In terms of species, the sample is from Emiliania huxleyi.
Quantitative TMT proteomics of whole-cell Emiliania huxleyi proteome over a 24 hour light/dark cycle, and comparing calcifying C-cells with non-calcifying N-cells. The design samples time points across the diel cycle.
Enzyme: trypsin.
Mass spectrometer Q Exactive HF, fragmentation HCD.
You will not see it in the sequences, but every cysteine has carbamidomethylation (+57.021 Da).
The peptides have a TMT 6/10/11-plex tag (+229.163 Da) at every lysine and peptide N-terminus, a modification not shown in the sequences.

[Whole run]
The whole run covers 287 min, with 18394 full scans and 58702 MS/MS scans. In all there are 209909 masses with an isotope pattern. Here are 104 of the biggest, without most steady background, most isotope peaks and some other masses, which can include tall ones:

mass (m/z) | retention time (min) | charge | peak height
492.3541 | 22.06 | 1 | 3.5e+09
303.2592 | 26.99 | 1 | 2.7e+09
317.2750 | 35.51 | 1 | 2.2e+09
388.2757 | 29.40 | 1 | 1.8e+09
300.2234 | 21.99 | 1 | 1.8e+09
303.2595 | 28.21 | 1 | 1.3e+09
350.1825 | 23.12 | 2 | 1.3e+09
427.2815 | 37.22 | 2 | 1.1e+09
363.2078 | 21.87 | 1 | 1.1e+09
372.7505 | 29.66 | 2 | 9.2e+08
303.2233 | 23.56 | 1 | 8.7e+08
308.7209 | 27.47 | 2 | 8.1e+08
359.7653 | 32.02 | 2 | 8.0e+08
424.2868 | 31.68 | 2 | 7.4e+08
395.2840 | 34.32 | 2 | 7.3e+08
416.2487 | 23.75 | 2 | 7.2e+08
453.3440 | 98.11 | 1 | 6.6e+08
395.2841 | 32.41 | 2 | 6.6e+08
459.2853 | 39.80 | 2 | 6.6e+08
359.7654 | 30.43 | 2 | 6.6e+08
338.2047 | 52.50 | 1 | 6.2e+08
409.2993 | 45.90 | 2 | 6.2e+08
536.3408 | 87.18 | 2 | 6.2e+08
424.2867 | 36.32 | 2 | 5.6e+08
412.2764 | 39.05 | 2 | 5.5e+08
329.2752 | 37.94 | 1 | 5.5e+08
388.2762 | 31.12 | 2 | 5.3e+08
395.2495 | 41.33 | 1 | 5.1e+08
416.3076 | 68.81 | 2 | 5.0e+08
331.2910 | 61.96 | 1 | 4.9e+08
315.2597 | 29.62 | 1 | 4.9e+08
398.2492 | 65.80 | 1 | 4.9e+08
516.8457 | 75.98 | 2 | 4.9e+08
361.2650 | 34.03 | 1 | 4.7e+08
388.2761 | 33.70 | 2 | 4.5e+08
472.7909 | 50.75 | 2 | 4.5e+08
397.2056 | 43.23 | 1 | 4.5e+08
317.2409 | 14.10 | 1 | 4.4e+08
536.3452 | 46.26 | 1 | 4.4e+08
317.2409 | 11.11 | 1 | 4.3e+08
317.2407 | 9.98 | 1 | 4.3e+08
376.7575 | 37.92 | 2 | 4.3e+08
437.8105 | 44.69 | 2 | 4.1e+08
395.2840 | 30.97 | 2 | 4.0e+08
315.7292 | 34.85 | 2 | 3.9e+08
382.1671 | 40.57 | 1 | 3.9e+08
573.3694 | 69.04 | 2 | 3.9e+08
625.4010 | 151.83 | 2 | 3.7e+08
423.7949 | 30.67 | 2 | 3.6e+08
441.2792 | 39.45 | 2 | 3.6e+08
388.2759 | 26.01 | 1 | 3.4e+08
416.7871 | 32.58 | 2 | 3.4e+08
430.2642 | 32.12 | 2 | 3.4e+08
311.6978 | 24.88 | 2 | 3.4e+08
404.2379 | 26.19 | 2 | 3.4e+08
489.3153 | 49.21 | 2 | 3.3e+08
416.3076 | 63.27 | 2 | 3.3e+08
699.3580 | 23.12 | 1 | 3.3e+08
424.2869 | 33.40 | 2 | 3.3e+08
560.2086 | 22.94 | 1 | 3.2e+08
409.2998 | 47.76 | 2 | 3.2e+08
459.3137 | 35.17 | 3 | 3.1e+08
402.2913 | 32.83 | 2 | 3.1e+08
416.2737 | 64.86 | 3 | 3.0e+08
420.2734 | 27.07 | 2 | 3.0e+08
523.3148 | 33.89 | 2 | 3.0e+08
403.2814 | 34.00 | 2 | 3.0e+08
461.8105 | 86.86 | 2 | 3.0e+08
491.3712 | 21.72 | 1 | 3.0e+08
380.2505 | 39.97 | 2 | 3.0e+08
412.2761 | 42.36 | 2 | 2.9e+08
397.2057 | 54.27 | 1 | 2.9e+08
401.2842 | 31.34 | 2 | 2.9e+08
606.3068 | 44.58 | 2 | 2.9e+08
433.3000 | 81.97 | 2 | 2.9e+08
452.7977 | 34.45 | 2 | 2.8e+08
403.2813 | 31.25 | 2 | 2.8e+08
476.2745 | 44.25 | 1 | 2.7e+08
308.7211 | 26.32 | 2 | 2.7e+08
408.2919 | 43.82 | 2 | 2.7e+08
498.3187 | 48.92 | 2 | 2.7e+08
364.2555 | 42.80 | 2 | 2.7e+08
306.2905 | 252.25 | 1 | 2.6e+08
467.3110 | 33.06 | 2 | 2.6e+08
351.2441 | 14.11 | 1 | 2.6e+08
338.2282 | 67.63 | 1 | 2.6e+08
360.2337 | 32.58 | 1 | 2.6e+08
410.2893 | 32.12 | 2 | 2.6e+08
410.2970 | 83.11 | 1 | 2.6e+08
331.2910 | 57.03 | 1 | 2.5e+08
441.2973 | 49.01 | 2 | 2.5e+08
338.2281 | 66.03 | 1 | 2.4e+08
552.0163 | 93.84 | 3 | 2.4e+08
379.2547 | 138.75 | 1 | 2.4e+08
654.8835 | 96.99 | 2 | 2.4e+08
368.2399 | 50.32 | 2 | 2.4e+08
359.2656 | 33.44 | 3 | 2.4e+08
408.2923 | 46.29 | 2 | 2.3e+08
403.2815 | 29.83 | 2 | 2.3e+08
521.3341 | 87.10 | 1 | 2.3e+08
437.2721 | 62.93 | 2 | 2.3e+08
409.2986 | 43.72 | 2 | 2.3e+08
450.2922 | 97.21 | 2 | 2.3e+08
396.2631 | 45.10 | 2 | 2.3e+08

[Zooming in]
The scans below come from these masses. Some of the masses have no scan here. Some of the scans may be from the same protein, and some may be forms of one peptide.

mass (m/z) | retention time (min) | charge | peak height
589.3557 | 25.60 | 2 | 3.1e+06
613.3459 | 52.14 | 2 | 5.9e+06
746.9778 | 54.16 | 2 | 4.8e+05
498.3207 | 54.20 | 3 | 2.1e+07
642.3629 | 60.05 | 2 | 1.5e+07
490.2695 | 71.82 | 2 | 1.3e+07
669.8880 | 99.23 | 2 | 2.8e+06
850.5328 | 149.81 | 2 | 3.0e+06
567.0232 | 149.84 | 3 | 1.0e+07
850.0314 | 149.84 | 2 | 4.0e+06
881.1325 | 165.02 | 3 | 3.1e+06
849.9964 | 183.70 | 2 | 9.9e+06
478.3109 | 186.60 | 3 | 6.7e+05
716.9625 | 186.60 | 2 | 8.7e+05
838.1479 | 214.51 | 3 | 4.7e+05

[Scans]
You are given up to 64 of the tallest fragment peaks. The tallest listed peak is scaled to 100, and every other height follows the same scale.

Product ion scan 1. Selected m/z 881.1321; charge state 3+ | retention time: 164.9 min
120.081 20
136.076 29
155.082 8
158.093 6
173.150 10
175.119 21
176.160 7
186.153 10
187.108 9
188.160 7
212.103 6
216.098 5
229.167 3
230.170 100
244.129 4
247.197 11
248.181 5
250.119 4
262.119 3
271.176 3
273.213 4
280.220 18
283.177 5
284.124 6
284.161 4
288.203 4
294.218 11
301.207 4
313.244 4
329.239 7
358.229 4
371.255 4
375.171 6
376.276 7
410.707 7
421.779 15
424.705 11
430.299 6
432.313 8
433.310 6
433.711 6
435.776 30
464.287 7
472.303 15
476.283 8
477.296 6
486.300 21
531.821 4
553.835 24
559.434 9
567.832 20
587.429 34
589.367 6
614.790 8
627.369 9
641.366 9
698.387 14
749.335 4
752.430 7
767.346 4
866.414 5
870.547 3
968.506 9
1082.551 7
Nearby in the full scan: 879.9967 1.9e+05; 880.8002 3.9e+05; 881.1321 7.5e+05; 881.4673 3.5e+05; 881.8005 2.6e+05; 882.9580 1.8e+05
What it could be:
- KPGETYFNYNSEYLSTLR selected as M+1: very strong, 99%
Labelled peaks: 230.17 -> cleaved tag; 587.43 -> b1; 435.78 -> b4++; 136.08 -> imm Y; 486.30 -> b5++; 175.12 -> y1; 120.08 -> imm F; 567.83 -> b6++; 698.39 -> b8++; 294.22 -> b1++; 641.37 -> b7++; 968.51 -> y8; 559.43 -> a1; 155.08 -> int(PG); 476.28 -> y4; 1082.55 -> y9; 752.43 -> y6; 477.30 -> b5-H2O++; 589.37 -> y5; 158.09 -> y1-NH3; 284.12 -> int(PGE); 288.20 -> y2; 371.26 -> b3++; 262.12 -> int(FN); 870.55 -> b4; 271.18 -> y2-NH3

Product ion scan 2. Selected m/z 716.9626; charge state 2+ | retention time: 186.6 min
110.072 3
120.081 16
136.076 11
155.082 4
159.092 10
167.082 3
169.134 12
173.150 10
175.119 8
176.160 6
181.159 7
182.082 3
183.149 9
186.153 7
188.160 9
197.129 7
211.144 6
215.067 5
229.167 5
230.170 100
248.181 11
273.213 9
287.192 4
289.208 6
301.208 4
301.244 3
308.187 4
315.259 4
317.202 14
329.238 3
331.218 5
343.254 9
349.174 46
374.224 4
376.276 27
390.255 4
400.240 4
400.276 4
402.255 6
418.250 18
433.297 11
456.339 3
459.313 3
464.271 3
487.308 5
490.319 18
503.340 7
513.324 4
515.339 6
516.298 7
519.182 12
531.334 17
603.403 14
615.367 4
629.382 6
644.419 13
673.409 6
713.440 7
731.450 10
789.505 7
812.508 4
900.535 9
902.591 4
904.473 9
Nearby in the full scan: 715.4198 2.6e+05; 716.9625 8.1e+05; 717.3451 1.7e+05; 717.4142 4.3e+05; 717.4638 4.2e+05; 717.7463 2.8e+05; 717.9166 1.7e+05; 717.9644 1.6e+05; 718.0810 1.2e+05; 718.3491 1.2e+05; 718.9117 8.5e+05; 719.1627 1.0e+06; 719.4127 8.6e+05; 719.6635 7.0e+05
What it could be:
- STLLSVLGGK: very strong, 99%
Labelled peaks: 230.17 -> cleaved tag; 376.28 -> y1; 490.32 -> y3; 418.25 -> b2; 531.33 -> b3; 603.40 -> y4; 317.20 -> b1; 644.42 -> b4; 433.30 -> y2; 731.45 -> b5; 789.51 -> y6; 713.44 -> b5-H2O; 503.34 -> a3; 289.21 -> a1; 902.59 -> y7; 400.24 -> b2-H2O; 513.32 -> b3-H2O; 812.51 -> b6-H2O; 390.26 -> a2

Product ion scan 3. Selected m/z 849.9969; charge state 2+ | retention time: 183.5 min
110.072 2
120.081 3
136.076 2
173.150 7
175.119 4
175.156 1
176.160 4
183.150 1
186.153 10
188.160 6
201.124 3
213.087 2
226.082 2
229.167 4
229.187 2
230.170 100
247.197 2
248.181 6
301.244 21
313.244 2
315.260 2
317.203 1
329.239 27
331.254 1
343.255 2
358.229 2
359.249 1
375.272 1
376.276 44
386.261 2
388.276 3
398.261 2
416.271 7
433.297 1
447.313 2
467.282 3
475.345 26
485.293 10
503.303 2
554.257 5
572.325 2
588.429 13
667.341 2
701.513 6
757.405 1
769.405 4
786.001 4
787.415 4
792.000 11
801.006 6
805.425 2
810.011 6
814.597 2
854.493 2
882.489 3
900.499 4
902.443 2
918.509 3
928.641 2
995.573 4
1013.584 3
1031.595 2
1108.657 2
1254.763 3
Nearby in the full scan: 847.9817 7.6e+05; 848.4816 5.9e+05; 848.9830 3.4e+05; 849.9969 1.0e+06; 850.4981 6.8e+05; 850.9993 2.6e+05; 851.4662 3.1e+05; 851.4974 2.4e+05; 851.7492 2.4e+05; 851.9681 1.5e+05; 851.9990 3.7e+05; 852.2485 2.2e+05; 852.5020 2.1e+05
What it could be: not identified

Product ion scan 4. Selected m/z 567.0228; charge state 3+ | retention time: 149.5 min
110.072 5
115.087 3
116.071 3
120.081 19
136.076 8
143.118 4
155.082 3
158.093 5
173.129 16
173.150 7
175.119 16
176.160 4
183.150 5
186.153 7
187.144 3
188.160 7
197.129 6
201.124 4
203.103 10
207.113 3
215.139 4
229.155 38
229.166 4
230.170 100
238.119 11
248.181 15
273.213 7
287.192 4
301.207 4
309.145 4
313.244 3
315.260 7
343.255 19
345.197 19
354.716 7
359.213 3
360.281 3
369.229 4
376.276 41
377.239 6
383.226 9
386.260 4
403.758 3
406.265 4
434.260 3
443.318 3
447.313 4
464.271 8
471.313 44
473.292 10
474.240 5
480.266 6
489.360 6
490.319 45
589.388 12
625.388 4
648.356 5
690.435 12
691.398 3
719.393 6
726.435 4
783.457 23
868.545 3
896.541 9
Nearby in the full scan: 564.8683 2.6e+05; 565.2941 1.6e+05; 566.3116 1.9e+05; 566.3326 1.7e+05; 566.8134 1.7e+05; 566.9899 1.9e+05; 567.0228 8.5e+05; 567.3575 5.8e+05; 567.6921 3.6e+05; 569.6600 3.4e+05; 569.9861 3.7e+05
What it could be:
- LQPGTGIITVNK: very strong, 99%
Labelled peaks: 230.17 -> cleaved tag; 490.32 -> y2; 471.31 -> b2; 376.28 -> y1; 783.46 -> b6; 343.26 -> b1; 589.39 -> y3; 690.44 -> y4; 473.29 -> y2-NH3; 896.54 -> b7; 315.26 -> a1; 726.44 -> b5; 625.39 -> b4; 868.55 -> a7; 443.32 -> a2

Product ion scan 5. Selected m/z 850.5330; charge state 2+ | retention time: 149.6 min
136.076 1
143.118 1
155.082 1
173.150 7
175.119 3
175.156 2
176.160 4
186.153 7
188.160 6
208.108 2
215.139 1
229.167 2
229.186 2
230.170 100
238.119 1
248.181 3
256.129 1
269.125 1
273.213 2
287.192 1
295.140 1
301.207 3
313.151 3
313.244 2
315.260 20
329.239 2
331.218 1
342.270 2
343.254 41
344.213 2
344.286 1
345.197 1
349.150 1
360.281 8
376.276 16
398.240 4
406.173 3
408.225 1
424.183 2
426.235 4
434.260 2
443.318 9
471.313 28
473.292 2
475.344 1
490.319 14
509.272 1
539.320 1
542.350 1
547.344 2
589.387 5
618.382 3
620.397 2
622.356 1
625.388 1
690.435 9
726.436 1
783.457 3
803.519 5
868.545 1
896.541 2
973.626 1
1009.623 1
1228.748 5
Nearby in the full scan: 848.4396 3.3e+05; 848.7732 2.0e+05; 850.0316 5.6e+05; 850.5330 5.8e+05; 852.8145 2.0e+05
What it could be:
- LQPGTGIITVNK selected as M+1: very strong, 99%
Labelled peaks: 230.17 -> cleaved tag; 343.25 -> b1; 471.31 -> b2; 315.26 -> a1; 376.28 -> y1; 490.32 -> y2; 690.44 -> y4; 443.32 -> a2; 589.39 -> y3; 803.52 -> y5; 1228.75 -> y10; 426.24 -> int(PGTGI); 783.46 -> b6; 313.15 -> int(PGTG); 473.29 -> y2-NH3; 896.54 -> b7; 256.13 -> int(PGT); 539.32 -> int(PGTGII); 625.39 -> b4; 973.63 -> y7; 238.12 -> int(PGT-H2O); 1009.62 -> b8; 726.44 -> b5; 868.55 -> a7; 155.08 -> int(PG); 215.14 -> int(IT)

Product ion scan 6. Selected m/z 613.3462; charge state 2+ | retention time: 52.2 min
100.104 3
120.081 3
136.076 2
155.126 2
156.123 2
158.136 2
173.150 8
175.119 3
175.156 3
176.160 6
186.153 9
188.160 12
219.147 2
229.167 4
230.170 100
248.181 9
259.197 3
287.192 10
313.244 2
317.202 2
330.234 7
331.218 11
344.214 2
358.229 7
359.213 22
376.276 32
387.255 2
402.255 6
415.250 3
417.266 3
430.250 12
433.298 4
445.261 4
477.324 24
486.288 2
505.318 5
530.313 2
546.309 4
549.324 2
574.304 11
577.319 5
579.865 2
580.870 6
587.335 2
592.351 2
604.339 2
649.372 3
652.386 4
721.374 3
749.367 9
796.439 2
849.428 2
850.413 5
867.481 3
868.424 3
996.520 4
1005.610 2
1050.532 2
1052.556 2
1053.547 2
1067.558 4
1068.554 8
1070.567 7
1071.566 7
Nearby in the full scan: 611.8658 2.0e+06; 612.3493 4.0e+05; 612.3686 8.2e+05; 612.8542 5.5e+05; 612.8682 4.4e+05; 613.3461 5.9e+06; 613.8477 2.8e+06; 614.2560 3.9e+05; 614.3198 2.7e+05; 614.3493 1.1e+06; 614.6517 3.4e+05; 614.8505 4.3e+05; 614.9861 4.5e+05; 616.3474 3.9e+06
What it could be:
- EAFGDTK: very strong, 99%
Labelled peaks: 230.17 -> cleaved tag; 376.28 -> y1; 477.32 -> y2; 359.21 -> b1; 430.25 -> b2; 331.22 -> a1; 749.37 -> b5; 402.26 -> a2; 850.41 -> b6; 577.32 -> b3; 120.08 -> imm F; 649.37 -> y4; 867.48 -> y6; 721.37 -> a5; 549.32 -> a3; 796.44 -> y5; 604.34 -> precursor-H2O++; 592.35 -> y3

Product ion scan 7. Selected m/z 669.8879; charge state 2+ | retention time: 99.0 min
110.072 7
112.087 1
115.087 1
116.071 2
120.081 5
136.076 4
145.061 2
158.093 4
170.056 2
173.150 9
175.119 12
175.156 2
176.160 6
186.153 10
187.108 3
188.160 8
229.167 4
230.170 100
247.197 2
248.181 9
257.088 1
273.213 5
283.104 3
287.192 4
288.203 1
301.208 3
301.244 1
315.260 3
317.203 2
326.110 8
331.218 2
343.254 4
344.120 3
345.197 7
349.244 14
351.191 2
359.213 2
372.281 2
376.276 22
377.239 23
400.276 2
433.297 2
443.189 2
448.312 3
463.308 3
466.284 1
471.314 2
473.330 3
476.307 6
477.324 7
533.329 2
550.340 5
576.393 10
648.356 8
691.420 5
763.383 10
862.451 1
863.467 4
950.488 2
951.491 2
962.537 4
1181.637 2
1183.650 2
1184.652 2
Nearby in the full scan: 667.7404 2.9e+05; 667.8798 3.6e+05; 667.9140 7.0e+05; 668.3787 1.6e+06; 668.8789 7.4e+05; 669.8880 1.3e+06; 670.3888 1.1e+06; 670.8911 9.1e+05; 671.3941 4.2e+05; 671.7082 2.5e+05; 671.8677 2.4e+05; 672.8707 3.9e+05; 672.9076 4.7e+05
What it could be:
- FVGDDVTK: very strong, 99%
Labelled peaks: 230.17 -> cleaved tag; 377.24 -> b1; 376.28 -> y1; 349.24 -> a1; 576.39 -> y3; 763.38 -> b5; 648.36 -> b4; 477.32 -> y2; 476.31 -> b2; 120.08 -> imm F; 691.42 -> y4; 863.47 -> y6; 962.54 -> y7; 448.31 -> a2; 533.33 -> b3; 862.45 -> b6

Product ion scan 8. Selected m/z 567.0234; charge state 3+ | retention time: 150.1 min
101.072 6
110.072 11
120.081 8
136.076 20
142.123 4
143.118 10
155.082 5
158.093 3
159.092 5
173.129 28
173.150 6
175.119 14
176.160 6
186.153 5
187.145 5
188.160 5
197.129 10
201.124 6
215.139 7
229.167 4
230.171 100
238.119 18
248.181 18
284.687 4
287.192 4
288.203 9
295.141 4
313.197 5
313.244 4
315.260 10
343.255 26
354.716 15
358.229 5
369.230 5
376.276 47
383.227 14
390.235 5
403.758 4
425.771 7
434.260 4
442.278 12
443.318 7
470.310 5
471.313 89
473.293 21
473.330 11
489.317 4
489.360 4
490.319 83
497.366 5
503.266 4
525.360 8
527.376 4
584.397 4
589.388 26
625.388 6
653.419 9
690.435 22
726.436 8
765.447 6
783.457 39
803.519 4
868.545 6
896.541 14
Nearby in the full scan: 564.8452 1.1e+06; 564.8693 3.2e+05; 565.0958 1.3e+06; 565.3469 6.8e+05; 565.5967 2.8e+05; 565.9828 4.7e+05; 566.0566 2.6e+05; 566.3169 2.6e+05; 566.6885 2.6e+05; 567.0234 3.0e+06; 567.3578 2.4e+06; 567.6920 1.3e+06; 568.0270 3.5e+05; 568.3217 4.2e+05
Same precursor as scan 4. The peaks in common include scan 4's b4, b5, b6, b7, y1, y2, y3 and y4.
What it could be:
- LQPGTGIITVNK: very strong, 99%
Labelled peaks: 230.17 -> cleaved tag; 471.31 -> b2; 490.32 -> y2; 376.28 -> y1; 783.46 -> b6; 173.13 -> int(TV-CO); 343.26 -> b1; 589.39 -> y3; 690.44 -> y4; 473.29 -> y2-NH3; 896.54 -> b7; 197.13 -> int(IT-H2O); 315.26 -> a1; 726.44 -> b5; 443.32 -> a2; 215.14 -> int(IT); 868.55 -> a7; 101.07 -> imm Q; 201.12 -> int(TV); 625.39 -> b4; 765.45 -> b6-H2O; 155.08 -> int(PG); 187.15 -> int(IT-CO); 803.52 -> y5

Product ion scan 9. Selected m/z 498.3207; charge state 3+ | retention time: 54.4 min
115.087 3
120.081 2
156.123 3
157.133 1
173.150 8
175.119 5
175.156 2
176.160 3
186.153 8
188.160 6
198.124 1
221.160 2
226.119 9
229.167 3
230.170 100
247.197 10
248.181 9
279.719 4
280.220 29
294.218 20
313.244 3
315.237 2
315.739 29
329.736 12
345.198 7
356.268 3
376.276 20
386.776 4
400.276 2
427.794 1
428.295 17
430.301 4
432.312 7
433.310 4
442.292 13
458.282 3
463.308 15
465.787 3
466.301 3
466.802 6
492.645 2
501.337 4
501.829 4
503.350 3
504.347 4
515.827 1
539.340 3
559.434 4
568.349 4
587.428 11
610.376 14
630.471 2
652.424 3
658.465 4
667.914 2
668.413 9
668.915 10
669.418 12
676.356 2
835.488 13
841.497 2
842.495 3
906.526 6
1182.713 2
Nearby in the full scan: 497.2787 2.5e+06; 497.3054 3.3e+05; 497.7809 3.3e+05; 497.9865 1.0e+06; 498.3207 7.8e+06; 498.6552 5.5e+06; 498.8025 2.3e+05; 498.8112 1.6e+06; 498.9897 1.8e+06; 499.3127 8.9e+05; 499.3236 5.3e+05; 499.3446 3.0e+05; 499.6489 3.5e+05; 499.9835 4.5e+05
What it could be:
- KAPQFSK: very strong, 99%
Labelled peaks: 230.17 -> cleaved tag; 294.22 -> b1++; 376.28 -> y1; 463.31 -> y2; 610.38 -> y3; 835.49 -> y5; 442.29 -> b4++; 329.74 -> b2++; 587.43 -> b1; 906.53 -> y6; 658.47 -> b2; 559.43 -> a1; 492.65 -> precursor-NH3+++; 120.08 -> imm F; 630.47 -> a2; 515.83 -> b5++

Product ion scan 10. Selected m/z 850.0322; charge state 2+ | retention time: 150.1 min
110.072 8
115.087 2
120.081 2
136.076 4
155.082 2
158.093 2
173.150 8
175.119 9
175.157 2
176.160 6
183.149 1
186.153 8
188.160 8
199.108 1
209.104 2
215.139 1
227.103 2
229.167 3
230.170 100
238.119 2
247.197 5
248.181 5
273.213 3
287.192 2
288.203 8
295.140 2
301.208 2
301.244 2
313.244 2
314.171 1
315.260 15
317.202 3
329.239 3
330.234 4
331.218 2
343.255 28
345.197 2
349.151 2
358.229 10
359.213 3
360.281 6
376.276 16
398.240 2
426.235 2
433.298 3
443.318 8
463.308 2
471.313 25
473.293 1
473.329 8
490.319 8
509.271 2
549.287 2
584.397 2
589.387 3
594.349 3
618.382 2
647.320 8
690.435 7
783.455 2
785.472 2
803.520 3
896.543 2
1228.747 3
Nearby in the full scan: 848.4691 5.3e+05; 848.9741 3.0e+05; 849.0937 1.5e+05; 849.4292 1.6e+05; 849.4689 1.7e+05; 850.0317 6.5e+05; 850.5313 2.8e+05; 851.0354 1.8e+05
Same neutral mass as scan 8, in a different charge state and at about the same time. Recurring here: that scan's b2, b6, b7, y1, y2, y3, y4 and y5.
What it could be:
- LQPGTGIITVNK: very strong, 99%
Labelled peaks: 230.17 -> cleaved tag; 343.26 -> b1; 471.31 -> b2; 376.28 -> y1; 315.26 -> a1; 490.32 -> y2; 443.32 -> a2; 690.44 -> y4; 803.52 -> y5; 589.39 -> y3; 1228.75 -> y10; 426.24 -> int(PGTGI); 783.46 -> b6; 896.54 -> b7; 473.29 -> y2-NH3

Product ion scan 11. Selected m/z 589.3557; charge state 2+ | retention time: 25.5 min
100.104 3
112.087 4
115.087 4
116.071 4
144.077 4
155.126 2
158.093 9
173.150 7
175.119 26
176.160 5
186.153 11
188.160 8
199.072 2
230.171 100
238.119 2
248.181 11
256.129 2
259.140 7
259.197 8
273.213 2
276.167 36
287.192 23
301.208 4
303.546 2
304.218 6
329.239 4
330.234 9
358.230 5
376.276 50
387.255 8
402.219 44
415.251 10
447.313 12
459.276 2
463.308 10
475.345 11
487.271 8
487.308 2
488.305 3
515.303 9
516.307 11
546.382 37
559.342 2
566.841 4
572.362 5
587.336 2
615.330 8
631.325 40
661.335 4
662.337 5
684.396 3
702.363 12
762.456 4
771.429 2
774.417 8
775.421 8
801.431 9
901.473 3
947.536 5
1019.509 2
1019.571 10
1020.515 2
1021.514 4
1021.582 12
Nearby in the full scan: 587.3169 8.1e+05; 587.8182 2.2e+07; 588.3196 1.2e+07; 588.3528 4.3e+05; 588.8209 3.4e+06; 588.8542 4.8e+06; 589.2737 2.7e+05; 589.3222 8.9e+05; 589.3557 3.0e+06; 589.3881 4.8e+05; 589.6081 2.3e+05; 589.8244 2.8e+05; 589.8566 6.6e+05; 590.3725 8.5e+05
What it could be:
- GQTDAVK selected as M+1: very strong, 99%
Labelled peaks: 230.17 -> cleaved tag; 376.28 -> y1; 631.33 -> b4; 546.38 -> y3; 287.19 -> b1; 702.36 -> b5; 475.35 -> y2; 415.25 -> b2; 801.43 -> b6; 259.20 -> a1; 387.26 -> a2; 762.46 -> y5; 488.31 -> a3

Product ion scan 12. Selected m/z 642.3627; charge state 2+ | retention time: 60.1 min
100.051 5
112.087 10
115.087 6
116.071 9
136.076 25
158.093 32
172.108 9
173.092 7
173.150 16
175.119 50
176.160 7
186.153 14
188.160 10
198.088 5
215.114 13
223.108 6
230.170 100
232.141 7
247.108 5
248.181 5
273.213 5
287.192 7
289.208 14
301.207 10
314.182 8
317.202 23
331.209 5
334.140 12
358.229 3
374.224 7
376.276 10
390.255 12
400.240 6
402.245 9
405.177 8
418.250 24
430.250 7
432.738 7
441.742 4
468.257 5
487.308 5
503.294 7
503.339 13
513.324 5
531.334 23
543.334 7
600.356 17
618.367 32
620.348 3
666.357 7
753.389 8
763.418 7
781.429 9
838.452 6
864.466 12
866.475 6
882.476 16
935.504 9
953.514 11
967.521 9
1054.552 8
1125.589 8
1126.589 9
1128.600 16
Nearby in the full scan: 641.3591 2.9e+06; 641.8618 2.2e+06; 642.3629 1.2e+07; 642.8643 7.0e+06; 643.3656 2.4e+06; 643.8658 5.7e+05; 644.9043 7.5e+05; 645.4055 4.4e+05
What it could be:
- STISYTAVGR: very strong, 99%
Labelled peaks: 230.17 -> cleaved tag; 175.12 -> y1; 618.37 -> b4; 158.09 -> y1-NH3; 136.08 -> imm Y; 418.25 -> b2; 317.20 -> b1; 531.33 -> b3; 600.36 -> b4-H2O; 882.48 -> b6; 289.21 -> a1; 215.11 -> y2-NH3; 503.34 -> a3; 390.26 -> a2; 864.47 -> b6-H2O; 953.51 -> b7; 112.09 -> imm R-NH3; 781.43 -> b5; 402.25 -> y4; 935.50 -> b7-H2O; 967.52 -> y9; 753.39 -> y7; 314.18 -> y3-NH3; 173.09 -> int(TA); 666.36 -> y6; 232.14 -> y2; 503.29 -> y5; 763.42 -> b5-H2O; 400.24 -> b2-H2O; 866.48 -> y8; 331.21 -> y3; 513.32 -> b3-H2O

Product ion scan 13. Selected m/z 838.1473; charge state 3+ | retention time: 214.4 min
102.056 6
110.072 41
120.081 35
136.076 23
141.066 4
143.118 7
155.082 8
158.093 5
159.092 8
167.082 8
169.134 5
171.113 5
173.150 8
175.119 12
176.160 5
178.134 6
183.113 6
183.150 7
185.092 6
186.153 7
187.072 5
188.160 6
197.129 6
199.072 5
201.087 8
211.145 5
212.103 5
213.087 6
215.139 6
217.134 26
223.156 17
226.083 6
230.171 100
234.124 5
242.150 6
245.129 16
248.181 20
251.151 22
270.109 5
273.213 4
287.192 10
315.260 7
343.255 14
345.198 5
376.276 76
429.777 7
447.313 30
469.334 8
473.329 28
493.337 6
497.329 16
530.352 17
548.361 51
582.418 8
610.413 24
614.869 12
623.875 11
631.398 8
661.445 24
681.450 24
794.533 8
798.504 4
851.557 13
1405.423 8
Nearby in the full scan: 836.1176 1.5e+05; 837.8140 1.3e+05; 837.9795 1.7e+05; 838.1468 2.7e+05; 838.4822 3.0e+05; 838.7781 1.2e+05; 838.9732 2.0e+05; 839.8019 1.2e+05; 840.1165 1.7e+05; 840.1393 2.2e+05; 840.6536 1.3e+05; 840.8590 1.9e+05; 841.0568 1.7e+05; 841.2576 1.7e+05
What it could be:
- GPLLALGLENDYDLHITAK selected as M+1: very strong, 98%
Labelled peaks: 230.17 -> cleaved tag; 376.28 -> y1; 548.36 -> y3; 110.07 -> imm H; 447.31 -> y2; 681.45 -> b5; 661.45 -> y4; 610.41 -> b4; 136.08 -> imm Y; 251.15 -> int(LH); 530.35 -> y3-H2O; 223.16 -> int(LH-CO); 497.33 -> b3; 851.56 -> b7; 287.19 -> b1; 794.53 -> b6; 469.33 -> a3; 582.42 -> a4; 183.15 -> int(PL-CO); 143.12 -> int(LG-CO); 102.06 -> imm E; 197.13 -> int(IT-H2O); 215.14 -> int(IT); 242.15 -> int(ALG); 211.15 -> int(PL); 171.11 -> int(LG); 798.50 -> y5

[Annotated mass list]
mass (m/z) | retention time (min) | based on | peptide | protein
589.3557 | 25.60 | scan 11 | GQTDAVK selected as M+1 | rps9
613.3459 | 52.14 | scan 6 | EAFGDTK | ABC transporter domain-containing protein (R1DBZ9)
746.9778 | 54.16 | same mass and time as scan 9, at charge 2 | KAPQFSK | rps9
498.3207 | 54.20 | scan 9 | KAPQFSK | rps9
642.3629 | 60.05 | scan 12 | STISYTAVGR | rps9
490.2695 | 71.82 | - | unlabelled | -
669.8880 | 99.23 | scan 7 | FVGDDVTK | ABC transporter domain-containing protein (R1DBZ9)
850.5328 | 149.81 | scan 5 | LQPGTGIITVNK selected as M+1 | rps9
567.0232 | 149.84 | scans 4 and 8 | LQPGTGIITVNK | rps9
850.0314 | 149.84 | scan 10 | LQPGTGIITVNK | rps9
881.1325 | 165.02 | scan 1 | KPGETYFNYNSEYLSTLR selected as M+1 | rps9
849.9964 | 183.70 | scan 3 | unlabelled | -
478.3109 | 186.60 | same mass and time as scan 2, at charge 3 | STLLSVLGGK | ABC transporter domain-containing protein (R1DBZ9)
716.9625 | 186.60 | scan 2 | STLLSVLGGK | ABC transporter domain-containing protein (R1DBZ9)
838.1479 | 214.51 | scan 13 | GPLLALGLENDYDLHITAK selected as M+1 | rps9

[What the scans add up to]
- Scans 1, 4, 5, 8, 9, 10, 11, 12 and 13: 6 peptides of Small ribosomal subunit protein uS9c (rps9, Q4G346). These scans cover residues 2-11, 21-69, 75-81 and 124-130 of its 131 residues.
- Scans 2, 6 and 7: 3 peptides of ABC transporter domain-containing protein (EMIHUDRAFT_456116, R1DBZ9). These scans cover residues 30-37, 99-108 and 318-324 of its 535 residues.